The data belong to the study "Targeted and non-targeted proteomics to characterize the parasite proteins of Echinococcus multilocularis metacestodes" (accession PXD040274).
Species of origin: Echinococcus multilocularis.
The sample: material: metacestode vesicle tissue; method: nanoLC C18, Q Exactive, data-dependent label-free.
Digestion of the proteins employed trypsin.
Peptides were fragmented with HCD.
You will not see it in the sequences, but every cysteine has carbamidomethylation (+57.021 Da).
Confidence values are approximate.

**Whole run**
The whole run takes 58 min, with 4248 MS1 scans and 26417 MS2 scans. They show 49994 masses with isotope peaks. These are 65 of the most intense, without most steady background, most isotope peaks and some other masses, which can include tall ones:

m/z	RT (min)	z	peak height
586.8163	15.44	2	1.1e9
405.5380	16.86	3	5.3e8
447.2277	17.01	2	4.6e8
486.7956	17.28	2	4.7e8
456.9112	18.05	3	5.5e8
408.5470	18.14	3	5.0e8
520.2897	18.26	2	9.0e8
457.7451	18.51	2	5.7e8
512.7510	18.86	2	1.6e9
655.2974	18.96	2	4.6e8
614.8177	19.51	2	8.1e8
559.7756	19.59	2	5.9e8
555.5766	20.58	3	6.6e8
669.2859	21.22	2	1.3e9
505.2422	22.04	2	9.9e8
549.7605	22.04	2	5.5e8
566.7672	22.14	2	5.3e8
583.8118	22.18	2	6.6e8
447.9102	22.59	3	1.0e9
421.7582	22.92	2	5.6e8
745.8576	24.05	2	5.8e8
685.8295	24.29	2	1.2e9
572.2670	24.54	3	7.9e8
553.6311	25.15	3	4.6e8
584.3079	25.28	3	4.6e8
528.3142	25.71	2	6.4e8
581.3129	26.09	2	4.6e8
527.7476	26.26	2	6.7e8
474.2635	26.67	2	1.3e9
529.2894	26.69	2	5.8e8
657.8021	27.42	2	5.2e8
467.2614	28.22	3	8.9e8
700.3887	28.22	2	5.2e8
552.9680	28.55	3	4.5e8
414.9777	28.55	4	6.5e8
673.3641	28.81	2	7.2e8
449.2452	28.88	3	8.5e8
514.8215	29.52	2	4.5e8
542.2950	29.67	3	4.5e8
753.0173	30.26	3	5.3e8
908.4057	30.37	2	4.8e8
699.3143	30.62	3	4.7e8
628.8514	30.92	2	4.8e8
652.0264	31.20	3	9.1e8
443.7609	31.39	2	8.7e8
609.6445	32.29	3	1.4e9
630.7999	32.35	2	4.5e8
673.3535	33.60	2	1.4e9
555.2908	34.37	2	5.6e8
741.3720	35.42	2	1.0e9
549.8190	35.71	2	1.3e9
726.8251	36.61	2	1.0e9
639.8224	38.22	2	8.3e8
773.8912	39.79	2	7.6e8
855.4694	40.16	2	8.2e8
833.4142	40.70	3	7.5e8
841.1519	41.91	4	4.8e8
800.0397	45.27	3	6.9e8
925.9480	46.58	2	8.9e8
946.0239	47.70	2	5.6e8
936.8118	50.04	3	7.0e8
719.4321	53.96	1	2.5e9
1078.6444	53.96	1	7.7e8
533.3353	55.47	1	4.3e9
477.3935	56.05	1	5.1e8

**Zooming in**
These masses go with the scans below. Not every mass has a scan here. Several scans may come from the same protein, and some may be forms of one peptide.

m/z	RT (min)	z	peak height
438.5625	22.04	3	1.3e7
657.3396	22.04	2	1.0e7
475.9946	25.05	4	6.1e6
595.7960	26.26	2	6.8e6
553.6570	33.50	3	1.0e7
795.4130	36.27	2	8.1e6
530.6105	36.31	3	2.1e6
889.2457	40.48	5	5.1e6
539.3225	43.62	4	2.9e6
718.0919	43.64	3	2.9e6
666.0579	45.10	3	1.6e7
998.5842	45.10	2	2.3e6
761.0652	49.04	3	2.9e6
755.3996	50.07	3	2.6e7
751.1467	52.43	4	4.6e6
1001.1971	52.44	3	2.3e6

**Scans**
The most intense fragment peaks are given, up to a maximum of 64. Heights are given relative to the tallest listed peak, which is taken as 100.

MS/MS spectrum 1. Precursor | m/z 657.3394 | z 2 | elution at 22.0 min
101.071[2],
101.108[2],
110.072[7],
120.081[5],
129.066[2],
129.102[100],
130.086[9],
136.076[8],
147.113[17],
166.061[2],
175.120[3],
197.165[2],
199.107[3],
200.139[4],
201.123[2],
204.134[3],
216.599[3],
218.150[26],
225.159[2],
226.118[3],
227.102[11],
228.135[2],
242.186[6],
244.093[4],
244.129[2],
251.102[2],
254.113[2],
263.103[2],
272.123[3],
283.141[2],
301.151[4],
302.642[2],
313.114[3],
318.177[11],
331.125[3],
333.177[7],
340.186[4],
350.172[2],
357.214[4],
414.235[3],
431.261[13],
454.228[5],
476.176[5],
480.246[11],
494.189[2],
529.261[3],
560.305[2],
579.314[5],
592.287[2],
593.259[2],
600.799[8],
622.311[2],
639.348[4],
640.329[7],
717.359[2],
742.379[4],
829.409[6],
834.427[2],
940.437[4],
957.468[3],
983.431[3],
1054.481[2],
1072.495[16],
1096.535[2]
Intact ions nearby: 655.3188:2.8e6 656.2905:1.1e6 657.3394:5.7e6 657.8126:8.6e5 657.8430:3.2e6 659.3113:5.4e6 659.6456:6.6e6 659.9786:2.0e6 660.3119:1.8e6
Assignment: LKDQSYVFDAK, 99%
Marked peaks:
* 129.102 = y1-H2O
* 218.150 = y2
* 147.113 = y1
* 1072.495 = y9
* 480.246 = y4
* 130.086 = y1-NH3
* 600.799 = y10++
* 136.076 = immonium Y
* 333.177 = y3
* 242.186 = b2
* 829.409 = y7
* 120.081 = immonium F
* 579.314 = y5
* 340.186 = b3-NH3
* 357.214 = b3
* 940.437 = y8-NH3
* 200.139 = y2-H2O
* 742.379 = y6
* 957.468 = y8
* 313.114 = internal-DQS-H2O
* 331.125 = internal-DQS
* 350.172 = internal-SYV
* 201.123 = y2-NH3
* 1054.481 = y9-H2O
* 494.189 = internal-DQSY
* 225.159 = b2-NH3
* 717.359 = b6-H2O
* 101.108 = immonium K
* 592.287 = y10-NH3++
* 1096.535 = b9
* 101.071 = immonium Q

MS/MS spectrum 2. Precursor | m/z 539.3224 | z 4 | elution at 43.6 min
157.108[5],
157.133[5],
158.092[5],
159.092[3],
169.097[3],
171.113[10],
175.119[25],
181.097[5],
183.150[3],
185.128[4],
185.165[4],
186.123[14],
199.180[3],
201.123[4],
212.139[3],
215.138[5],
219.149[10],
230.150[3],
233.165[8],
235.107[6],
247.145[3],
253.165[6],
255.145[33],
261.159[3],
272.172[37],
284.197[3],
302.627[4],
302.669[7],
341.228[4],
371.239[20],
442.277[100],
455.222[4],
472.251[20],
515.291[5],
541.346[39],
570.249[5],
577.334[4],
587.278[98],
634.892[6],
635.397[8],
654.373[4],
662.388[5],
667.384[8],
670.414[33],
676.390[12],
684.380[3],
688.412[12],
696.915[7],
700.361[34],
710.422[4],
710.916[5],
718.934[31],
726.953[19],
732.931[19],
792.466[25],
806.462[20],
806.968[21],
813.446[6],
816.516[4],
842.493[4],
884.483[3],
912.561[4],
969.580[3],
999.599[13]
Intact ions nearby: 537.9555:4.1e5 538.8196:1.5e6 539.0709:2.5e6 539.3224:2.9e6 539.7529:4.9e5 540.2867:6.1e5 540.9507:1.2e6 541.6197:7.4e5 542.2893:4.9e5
Assignment: RLSDDILALRPTLFVAVPR at M+2, 99%
Marked peaks:
* 442.277 = y4
* 587.278 = b5
* 541.346 = y5
* 272.172 = y2
* 700.361 = b6
* 255.145 = y2-NH3
* 670.414 = y12++
* 175.119 = y1
* 806.968 = b14++ isotope
* 472.251 = b4
* 371.239 = y3
* 806.462 = b14++
* 732.931 = b13++
* 726.953 = y13++
* 186.123 = y3++
* 999.599 = y9
* 688.412 = y6
* 676.390 = b12++
* 219.149 = internal-FV-CO
* 171.113 = internal-VA
* 667.384 = b12-H2O++
* 635.397 = y11++ isotope
* 233.165 = internal-LF-CO
* 253.165 = b2-NH3
* 634.892 = y11++
* 813.446 = b7
* 570.249 = b5-NH3
* 157.133 = internal-LA-CO
* 158.092 = y1-NH3
* 157.108 = y1-H2O
* 215.138 = internal-TL
* 341.228 = internal-ALR
* 577.334 = b10++
* 201.123 = internal-LS
* 455.222 = b4-NH3
* 185.128 = internal-LA
* 261.159 = internal-LF
* 884.483 = b8
* 247.145 = internal-FV

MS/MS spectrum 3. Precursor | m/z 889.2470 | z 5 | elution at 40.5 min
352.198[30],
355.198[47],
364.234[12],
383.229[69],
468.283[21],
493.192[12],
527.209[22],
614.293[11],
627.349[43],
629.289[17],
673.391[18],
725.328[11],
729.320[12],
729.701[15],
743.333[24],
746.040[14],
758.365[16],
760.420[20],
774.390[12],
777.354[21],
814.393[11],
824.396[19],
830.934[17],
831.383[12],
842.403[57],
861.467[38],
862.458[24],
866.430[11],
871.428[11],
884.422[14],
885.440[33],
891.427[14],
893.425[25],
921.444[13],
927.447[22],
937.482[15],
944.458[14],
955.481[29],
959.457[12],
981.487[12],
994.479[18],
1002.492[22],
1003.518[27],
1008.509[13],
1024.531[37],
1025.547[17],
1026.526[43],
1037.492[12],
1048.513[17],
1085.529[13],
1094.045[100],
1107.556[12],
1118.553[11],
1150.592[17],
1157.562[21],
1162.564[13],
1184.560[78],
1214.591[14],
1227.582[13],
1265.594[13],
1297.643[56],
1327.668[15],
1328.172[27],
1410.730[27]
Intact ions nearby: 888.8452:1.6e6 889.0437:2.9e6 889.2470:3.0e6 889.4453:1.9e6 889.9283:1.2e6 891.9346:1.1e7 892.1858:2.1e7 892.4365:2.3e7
Assignment: LHTFDEVLAMGKEDAQPEKLPQADDLHLICYTSGTTGLPK at M+3, 99%
Marked peaks:
* 1094.045 = y20++
* 1184.560 = y11
* 842.403 = b7
* 1297.643 = y12
* 355.198 = internal-PEK
* 1026.526 = b9
* 861.467 = y9
* 1024.531 = y10
* 352.198 = b3
* 955.481 = b8
* 1328.172 = y24++ isotope
* 1410.730 = y13
* 893.425 = b16++
* 743.333 = b6
* 527.209 = internal-PQADD
* 468.283 = internal-PEKL
* 1157.562 = b10
* 760.420 = y8
* 824.396 = b7-H2O
* 673.391 = y7
* 830.934 = y15++
* 1150.592 = y21++
* 937.482 = b8-H2O
* 729.701 = y20+++
* 1327.668 = y24++
* 884.422 = b16-H2O++
* 1214.591 = b11
* 1085.529 = y20-NH3++
* 1008.509 = b9-H2O
* 774.390 = y14++
* 493.192 = internal-TFDE
* 364.234 = internal-LHL
* 981.487 = y18++
* 614.293 = b5
* 1118.553 = b20-NH3++
* 725.328 = b6-H2O

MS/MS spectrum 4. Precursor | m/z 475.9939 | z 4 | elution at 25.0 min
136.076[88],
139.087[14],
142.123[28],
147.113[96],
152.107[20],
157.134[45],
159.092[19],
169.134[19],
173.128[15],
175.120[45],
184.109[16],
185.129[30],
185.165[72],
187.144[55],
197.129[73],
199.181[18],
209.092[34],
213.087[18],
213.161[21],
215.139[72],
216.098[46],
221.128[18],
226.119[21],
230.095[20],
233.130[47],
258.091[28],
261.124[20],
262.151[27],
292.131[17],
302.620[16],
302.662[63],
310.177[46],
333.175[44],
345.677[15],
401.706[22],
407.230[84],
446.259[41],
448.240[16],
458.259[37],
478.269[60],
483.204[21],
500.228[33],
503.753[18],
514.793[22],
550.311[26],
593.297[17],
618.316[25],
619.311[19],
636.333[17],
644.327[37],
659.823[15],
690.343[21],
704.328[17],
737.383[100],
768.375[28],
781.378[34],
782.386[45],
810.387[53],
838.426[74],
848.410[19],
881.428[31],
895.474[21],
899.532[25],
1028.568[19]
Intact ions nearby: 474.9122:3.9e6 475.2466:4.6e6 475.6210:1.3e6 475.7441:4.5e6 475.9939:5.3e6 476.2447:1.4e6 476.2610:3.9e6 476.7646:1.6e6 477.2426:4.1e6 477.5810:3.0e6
Assignment: NKPCLGWRPTPDAPYK at M+1, 99%
Marked peaks:
* 147.113 = y1
* 136.076 = immonium Y
* 407.230 = y3
* 478.269 = y4
* 310.177 = y2
* 644.327 = y11++
* 500.228 = b4
* 226.119 = b2-NH3
* 690.343 = y6
* 483.204 = b4-NH3
* 159.092 = immonium W
* 593.297 = y5
* 345.677 = y6++

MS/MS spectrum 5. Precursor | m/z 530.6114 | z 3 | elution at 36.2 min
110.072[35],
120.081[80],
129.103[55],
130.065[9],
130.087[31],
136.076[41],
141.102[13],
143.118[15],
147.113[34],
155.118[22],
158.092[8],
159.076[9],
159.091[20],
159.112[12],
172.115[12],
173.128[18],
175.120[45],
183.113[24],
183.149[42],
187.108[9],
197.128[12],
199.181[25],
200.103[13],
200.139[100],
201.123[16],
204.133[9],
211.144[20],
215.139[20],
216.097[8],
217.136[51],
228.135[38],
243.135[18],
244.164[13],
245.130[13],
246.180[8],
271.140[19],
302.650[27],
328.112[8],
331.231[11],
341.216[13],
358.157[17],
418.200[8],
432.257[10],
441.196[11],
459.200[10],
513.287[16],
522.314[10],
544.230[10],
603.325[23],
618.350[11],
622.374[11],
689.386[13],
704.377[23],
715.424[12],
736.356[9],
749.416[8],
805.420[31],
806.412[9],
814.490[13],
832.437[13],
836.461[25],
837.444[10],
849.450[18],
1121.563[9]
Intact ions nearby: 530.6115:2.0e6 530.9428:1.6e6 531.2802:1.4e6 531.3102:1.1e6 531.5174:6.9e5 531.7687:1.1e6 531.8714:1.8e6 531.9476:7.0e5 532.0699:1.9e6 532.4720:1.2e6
Assignment: NILEDTVTTGNWVK, 99%
Marked peaks:
* 200.139 = a2
* 129.103 = y1-H2O
* 228.135 = b2
* 147.113 = y1
* 805.420 = y7
* 130.087 = y1-NH3
* 603.325 = y5
* 704.377 = y6
* 159.091 = immonium W
* 341.216 = b3
* 432.257 = y3
* 459.200 = internal-TGNW
* 246.180 = y2

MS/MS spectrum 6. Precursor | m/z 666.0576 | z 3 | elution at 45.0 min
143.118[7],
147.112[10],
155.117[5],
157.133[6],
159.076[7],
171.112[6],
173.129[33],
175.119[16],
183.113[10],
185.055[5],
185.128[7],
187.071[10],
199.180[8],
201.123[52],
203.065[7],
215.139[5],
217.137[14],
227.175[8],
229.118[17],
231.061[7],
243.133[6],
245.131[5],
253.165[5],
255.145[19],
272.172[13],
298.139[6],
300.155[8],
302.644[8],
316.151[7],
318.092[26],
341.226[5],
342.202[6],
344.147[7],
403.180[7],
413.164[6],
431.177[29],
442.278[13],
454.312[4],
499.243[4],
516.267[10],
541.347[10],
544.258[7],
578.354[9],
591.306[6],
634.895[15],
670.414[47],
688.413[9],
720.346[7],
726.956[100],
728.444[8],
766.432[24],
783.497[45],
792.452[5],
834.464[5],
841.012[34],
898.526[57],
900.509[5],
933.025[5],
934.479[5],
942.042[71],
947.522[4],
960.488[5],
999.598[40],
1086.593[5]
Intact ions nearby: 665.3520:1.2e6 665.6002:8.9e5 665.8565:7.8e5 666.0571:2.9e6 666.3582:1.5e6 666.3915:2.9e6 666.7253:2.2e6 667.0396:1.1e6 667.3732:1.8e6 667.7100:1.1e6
Assignment: LSDDILALRPTLFVAVPR, 99%
Marked peaks:
* 726.956 = y13++
* 942.042 = y17++
* 898.526 = y16++
* 201.123 = b2
* 670.414 = y12++
* 783.497 = y14++
* 999.598 = y9
* 841.012 = y15++
* 173.129 = a2
* 431.177 = b4
* 318.092 = internal-SDD
* 255.145 = y2-NH3
* 229.118 = internal-DI
* 175.119 = y1
* 634.895 = y11++
* 272.172 = y2
* 442.278 = y4
* 541.347 = y5
* 516.267 = a5
* 183.113 = b2-H2O
* 578.354 = y10++
* 688.413 = y6
* 227.175 = internal-IL
* 199.180 = internal-IL-CO
* 143.118 = internal-VA-CO
* 316.151 = b3
* 403.180 = a4
* 231.061 = internal-DD
* 185.128 = internal-LA
* 203.065 = internal-SD
* 344.147 = internal-DDI
* 544.258 = b5
* 342.202 = internal-DIL
* 171.112 = internal-VA
* 157.133 = internal-LA-CO
* 298.139 = b3-H2O
* 413.164 = b4-H2O
* 185.055 = internal-SD-H2O
* 215.139 = internal-TL
* 454.312 = internal-LALR

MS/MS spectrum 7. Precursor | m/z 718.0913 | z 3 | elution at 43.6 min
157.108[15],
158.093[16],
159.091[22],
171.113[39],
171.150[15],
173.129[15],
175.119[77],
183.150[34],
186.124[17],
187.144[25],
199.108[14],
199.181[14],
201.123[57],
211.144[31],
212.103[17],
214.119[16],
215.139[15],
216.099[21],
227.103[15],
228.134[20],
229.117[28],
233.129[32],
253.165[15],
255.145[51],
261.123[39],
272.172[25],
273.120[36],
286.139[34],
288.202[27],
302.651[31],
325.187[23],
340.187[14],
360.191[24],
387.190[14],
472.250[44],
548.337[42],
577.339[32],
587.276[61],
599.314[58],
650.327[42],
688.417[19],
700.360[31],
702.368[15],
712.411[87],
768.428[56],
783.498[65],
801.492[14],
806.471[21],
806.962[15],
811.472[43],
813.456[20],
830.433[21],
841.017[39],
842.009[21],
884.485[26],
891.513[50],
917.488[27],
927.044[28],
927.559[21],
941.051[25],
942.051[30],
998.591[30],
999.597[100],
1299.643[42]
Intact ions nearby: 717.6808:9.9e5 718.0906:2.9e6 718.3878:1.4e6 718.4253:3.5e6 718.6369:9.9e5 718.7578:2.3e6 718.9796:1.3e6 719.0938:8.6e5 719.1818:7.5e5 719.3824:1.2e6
Against scan 6, the neutral mass is about 156.10 Da heavier. The peaks in common include that scan's y1, y2, y6, y9, y14++, y15++ and y17++. Shifted by that mass: scan 6's b3 to 472.250 (b4 here), b4 to 587.276 (b5 here), b5 to 700.360 (b6 here).
Assignment: RLSDDILALRPTLFVAVPR, 99%
Marked peaks:
* 999.597 = y9
* 712.411 = prec-NH3+++
* 175.119 = y1
* 783.498 = y14++
* 587.276 = b5
* 201.123 = internal-LS
* 255.145 = y2-NH3
* 891.513 = b16++
* 472.250 = b4
* 841.017 = y15++
* 577.339 = b10++
* 700.360 = b6
* 998.591 = y18++
* 942.051 = y17++
* 229.117 = internal-DI
* 884.485 = b8
* 272.172 = y2
* 941.051 = b17++
* 187.144 = internal-TL-CO
* 806.471 = b14++
* 813.456 = b7
* 688.417 = y6
* 186.124 = y3++
* 158.093 = y1-NH3
* 157.108 = y1-H2O
* 253.165 = b2-NH3
* 173.129 = internal-LS-CO
* 215.139 = internal-TL
* 199.108 = internal-PT
* 801.492 = y7
Probably mixed in: GIDITGLPYVINVTLPDEKQNYIHR (4+, m/z 717.89): b2 171.113, b3 286.139, y5 702.368, y6 830.433, y10 1299.643

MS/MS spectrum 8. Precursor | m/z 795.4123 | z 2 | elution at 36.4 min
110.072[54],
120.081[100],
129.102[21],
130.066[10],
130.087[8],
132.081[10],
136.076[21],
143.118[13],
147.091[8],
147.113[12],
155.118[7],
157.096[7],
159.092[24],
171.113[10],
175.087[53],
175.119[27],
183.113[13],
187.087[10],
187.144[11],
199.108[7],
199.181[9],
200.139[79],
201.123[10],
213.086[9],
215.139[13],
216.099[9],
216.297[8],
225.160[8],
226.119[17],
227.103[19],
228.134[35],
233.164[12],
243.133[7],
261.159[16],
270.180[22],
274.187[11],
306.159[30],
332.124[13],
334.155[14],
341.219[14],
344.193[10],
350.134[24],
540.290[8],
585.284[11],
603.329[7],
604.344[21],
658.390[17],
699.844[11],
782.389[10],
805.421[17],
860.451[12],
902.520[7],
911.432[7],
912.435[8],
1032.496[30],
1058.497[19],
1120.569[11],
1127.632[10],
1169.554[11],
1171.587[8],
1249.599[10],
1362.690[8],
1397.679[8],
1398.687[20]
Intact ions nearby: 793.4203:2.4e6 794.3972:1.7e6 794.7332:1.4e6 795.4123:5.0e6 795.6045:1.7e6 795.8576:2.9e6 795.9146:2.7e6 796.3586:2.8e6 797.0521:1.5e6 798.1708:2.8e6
The same neutral mass as scan 5, in a different charge state and at about the same time. The peaks in common include scan 5's b2, b3, y1, y5 and y7.
Assignment: NILEDTVTTGNWVK, 99%
Marked peaks:
* 200.139 = a2
* 228.134 = b2
* 159.092 = immonium W
* 129.102 = y1-H2O
* 805.421 = y7
* 341.219 = b3
* 147.113 = y1
* 585.284 = b5
* 1120.569 = y10
* 1249.599 = y11
* 130.087 = y1-NH3
* 1362.690 = y12
* 603.329 = y5

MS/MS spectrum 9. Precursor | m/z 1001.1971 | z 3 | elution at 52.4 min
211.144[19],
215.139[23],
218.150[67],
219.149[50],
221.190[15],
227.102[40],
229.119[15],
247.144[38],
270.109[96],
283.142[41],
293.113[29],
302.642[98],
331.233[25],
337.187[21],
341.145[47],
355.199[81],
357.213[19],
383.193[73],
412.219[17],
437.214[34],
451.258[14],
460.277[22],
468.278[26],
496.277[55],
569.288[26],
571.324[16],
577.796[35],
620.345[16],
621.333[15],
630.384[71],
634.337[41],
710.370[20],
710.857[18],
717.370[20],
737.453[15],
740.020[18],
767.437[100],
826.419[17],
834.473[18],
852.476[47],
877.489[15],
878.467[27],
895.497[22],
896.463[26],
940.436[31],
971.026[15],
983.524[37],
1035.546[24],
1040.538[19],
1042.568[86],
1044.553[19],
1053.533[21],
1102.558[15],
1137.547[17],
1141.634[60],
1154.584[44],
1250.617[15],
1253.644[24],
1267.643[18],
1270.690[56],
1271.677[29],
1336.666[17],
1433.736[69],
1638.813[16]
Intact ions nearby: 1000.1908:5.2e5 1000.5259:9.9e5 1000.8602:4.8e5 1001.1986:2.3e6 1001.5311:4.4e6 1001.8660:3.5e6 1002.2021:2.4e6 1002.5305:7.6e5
Assignment: DGPLIDKLMGNLSTLYEVFQHGLEIAK, 99%
Marked peaks:
* 767.437 = y7
* 270.109 = b3
* 1042.568 = y9
* 355.199 = a4
* 383.193 = b4
* 630.384 = y6
* 1433.736 = y12
* 218.150 = y2
* 1141.634 = y10
* 1270.690 = y11
* 496.277 = b5
* 219.149 = internal-VF-CO
* 852.476 = b8
* 1154.584 = b11
* 634.337 = b12++
* 247.144 = internal-VF
* 983.524 = b9
* 577.796 = b11++
* 437.214 = internal-HGLE
* 293.113 = internal-YE
* 878.467 = y8-NH3
* 468.278 = a5
* 569.288 = b11-NH3++
* 331.233 = y3
* 1253.644 = y22++
* 215.139 = internal-TL
* 895.497 = y8
* 460.277 = y4
* 717.370 = y12++
* 357.213 = internal-IDK
* 211.144 = internal-PL
* 1040.538 = b10
* 834.473 = b8-H2O
* 1137.547 = b11-NH3
* 571.324 = y10++
* 877.489 = y8-H2O
* 229.119 = internal-ID

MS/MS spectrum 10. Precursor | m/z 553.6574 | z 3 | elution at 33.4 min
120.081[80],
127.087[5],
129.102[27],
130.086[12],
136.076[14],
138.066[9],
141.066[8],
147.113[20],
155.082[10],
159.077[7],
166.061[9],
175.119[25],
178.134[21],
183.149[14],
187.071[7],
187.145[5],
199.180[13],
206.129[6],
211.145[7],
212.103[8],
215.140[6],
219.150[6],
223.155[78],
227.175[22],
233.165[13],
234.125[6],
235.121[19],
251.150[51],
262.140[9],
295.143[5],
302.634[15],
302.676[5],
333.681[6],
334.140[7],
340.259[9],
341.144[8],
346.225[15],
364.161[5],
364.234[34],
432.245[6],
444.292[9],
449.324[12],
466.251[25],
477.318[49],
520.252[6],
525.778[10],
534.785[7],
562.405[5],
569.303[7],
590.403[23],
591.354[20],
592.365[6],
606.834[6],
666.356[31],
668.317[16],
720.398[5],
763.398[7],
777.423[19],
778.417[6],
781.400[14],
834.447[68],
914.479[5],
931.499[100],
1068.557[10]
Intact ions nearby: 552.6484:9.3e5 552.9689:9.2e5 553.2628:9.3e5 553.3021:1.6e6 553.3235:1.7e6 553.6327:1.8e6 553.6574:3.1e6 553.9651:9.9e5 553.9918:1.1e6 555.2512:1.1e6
Assignment: HIILIHPGGEFGVLR at M+1, 99%
Marked peaks:
* 931.499 = y9
* 120.081 = immonium F
* 223.155 = a2
* 834.447 = y8
* 251.150 = b2
* 477.318 = b4
* 364.234 = b3
* 466.251 = y9++
* 175.119 = y1
* 590.403 = b5
* 227.175 = internal-II
* 591.354 = y5
* 235.121 = internal-HP
* 777.423 = y7
* 346.225 = b3-H2O
* 199.180 = internal-II-CO
* 449.324 = a4
* 1068.557 = y10
* 155.082 = internal-PG
* 525.778 = y10-H2O++
* 444.292 = y4
* 340.259 = internal-IIL
* 341.144 = internal-PGGE
* 212.103 = internal-PGG
* 159.077 = internal-GE-CO
* 534.785 = y10++
* 334.140 = internal-GEF
* 187.071 = internal-GE
* 432.245 = y12+++
* 562.405 = a5
* 720.398 = y6
* 127.087 = internal-PG-CO
* 914.479 = y9-NH3

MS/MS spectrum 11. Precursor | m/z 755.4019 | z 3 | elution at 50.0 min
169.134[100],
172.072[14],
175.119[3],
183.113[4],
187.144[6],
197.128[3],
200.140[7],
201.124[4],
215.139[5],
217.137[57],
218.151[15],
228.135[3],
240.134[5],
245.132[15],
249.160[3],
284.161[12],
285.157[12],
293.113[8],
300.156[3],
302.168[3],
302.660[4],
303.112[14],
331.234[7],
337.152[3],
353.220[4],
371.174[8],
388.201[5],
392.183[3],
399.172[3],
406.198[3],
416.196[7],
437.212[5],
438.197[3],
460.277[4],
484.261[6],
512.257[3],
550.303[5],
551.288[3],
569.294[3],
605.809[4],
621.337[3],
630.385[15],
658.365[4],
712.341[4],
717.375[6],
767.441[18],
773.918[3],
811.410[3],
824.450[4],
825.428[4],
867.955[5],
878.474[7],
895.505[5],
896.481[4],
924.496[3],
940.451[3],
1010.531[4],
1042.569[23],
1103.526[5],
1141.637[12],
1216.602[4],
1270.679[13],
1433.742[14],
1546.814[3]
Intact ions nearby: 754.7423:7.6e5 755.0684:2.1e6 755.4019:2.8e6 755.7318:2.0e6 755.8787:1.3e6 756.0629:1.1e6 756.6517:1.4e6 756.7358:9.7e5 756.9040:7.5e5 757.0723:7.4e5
Assignment: LMGNLSTLYEVFQHGLEIAK at M+1, 99%
Marked peaks:
* 217.137 = a2
* 1042.569 = y9
* 767.441 = y7
* 245.132 = b2
* 630.385 = y6
* 218.151 = y2
* 1433.742 = y12
* 303.112 = internal-MGN
* 172.072 = internal-GN
* 1270.679 = y11
* 284.161 = internal-LST-H2O
* 1141.637 = y10
* 285.157 = internal-GNL
* 293.113 = internal-YE
* 200.140 = y2-H2O
* 416.196 = b4
* 331.234 = y3
* 878.474 = y8-NH3
* 717.375 = y12++
* 187.144 = internal-TL-CO
* 895.505 = y8
* 215.139 = internal-TL
* 388.201 = a4
* 867.955 = y15++
* 437.212 = internal-HGLE
* 201.124 = y2-NH3
* 460.277 = y4
* 228.135 = internal-NL
* 1546.814 = y13
* 392.183 = internal-YEV
* 399.172 = b4-NH3
* 924.496 = y16++
* 302.168 = internal-LST
* 512.257 = b5-NH3
* 406.198 = internal-LYE
* 197.128 = internal-TL-H2O
* 300.156 = internal-GLE
* 773.918 = y13++

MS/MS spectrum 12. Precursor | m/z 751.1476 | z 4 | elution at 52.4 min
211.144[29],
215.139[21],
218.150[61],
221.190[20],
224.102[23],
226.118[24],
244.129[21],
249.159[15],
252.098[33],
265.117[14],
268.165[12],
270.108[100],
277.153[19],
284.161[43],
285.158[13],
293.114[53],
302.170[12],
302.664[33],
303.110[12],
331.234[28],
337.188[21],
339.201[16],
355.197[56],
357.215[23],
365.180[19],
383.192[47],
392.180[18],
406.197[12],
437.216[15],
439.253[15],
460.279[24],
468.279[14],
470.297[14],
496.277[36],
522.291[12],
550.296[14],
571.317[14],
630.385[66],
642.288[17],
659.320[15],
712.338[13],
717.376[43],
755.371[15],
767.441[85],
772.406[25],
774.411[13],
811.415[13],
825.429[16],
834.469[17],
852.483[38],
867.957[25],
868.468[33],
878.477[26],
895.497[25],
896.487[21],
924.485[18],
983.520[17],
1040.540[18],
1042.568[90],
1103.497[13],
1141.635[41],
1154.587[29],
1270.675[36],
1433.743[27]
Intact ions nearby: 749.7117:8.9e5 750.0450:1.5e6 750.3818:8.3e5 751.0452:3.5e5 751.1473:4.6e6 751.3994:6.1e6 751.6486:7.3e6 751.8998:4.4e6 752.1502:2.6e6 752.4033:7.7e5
Same neutral mass as scan 9, at another charge and at about the same time. The peaks in common include scan 9's y7, y8, y9, y10, y10++, y11, y12 and y12++.
Assignment: DGPLIDKLMGNLSTLYEVFQHGLEIAK, 99%
Marked peaks:
* 270.108 = b3
* 1042.568 = y9
* 767.441 = y7
* 630.385 = y6
* 218.150 = y2
* 355.197 = a4
* 293.114 = internal-YE
* 383.192 = b4
* 284.161 = internal-LST-H2O
* 717.376 = y12++
* 1141.635 = y10
* 852.483 = b8
* 496.277 = b5
* 1270.675 = y11
* 252.098 = b3-H2O
* 211.144 = internal-PL
* 1154.587 = b11
* 331.234 = y3
* 1433.743 = y12
* 878.477 = y8-NH3
* 895.497 = y8
* 867.957 = y15++
* 460.279 = y4
* 357.215 = internal-IDK
* 215.139 = internal-TL
* 244.129 = internal-DK
* 277.153 = internal-LY
* 365.180 = b4-H2O
* 392.180 = internal-YEV
* 1040.540 = b10
* 983.520 = b9
* 834.469 = b8-H2O
* 249.159 = internal-LY-CO
* 439.253 = y8-H2O++
* 437.216 = internal-HGLE
* 468.279 = a5
* 571.317 = y10++
* 265.117 = internal-YE-CO
* 470.297 = internal-LIDK
* 406.197 = internal-LYE
* 302.170 = internal-LST
* 303.110 = internal-MGN
* 268.165 = internal-GPL

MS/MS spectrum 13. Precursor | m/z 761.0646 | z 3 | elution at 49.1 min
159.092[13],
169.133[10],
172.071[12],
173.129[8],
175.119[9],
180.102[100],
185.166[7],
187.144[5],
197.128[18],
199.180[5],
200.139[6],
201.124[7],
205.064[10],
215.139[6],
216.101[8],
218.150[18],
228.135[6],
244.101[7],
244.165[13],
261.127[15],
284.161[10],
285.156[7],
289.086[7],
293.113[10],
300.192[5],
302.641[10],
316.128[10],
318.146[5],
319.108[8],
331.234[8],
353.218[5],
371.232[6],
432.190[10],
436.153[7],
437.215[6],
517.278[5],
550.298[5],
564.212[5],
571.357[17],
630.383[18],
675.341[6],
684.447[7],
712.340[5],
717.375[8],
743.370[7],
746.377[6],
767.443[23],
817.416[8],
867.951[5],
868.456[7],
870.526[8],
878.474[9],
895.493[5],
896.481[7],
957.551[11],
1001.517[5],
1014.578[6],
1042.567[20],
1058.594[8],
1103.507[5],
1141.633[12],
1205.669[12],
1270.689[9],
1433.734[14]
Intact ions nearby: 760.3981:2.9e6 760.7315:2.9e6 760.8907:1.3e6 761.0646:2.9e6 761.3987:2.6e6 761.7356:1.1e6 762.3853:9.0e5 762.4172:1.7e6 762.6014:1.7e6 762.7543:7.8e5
Assignment: LM[+15.9949]GNLSTLYEVFQHGLEIAK at M+2, 99%
Marked peaks:
* 767.443 = y7
* 1042.567 = y9
* 197.128 = b2-CH4SO
* 218.150 = y2
* 630.383 = y6
* 261.127 = b2
* 1433.734 = y12
* 1141.633 = y10
* 432.190 = b4
* 1270.689 = y11
* 878.474 = y8-NH3
* 319.108 = internal-M[+15.9949]GN
* 331.234 = y3
* 717.375 = y12++
* 201.124 = y2-NH3
* 868.456 = y15++ isotope
* 285.156 = internal-GNL
* 200.139 = y2-H2O
* 437.215 = internal-HGLE
* 318.146 = b3
* 1001.517 = y18-NH3++
* 867.951 = y15++
* 895.493 = y8

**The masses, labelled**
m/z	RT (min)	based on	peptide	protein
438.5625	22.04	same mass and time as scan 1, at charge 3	LKDQSYVFDAK	long-chain-fatty-acid--CoA ligase (A0A068XYB0)
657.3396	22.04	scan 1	LKDQSYVFDAK	long-chain-fatty-acid--CoA ligase (A0A068XYB0)
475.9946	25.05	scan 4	NKPCLGWRPTPDAPYK at M+1	long-chain-fatty-acid--CoA ligase (A0A068XYB0)
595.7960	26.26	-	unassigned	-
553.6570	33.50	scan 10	HIILIHPGGEFGVLR at M+1	long-chain-fatty-acid--CoA ligase (A0A068XYB0)
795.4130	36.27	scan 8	NILEDTVTTGNWVK	long-chain-fatty-acid--CoA ligase (A0A068XYB0)
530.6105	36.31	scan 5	NILEDTVTTGNWVK	long-chain-fatty-acid--CoA ligase (A0A068XYB0)
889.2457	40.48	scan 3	LHTFDEVLAMGKEDAQPEKLPQADDLHLICYTSGTTGLPK at M+3	long-chain-fatty-acid--CoA ligase (A0A068XYB0)
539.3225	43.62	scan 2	RLSDDILALRPTLFVAVPR at M+2	long-chain-fatty-acid--CoA ligase (A0A068XYB0)
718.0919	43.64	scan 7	RLSDDILALRPTLFVAVPR	long-chain-fatty-acid--CoA ligase (A0A068XYB0)
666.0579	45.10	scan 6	LSDDILALRPTLFVAVPR	long-chain-fatty-acid--CoA ligase (A0A068XYB0)
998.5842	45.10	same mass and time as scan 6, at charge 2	LSDDILALRPTLFVAVPR	long-chain-fatty-acid--CoA ligase (A0A068XYB0)
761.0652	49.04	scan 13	LM[+15.9949]GNLSTLYEVFQHGLEIAK at M+2	long-chain-fatty-acid--CoA ligase (A0A068XYB0)
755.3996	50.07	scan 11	LMGNLSTLYEVFQHGLEIAK at M+1	long-chain-fatty-acid--CoA ligase (A0A068XYB0)
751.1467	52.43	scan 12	DGPLIDKLMGNLSTLYEVFQHGLEIAK	long-chain-fatty-acid--CoA ligase (A0A068XYB0)
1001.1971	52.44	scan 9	DGPLIDKLMGNLSTLYEVFQHGLEIAK	long-chain-fatty-acid--CoA ligase (A0A068XYB0)

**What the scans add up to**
- Scans 1, 2, 3, 4, 5, 6, 7, 8, 9, 10, 11, 12 and 13: 9 peptides of long-chain-fatty-acid--CoA ligase (EmuJ_000445600, A0A068XYB0). These scans cover residues 51-61, 72-114, 203-231, 241-280 and 345-363 of its 714 residues.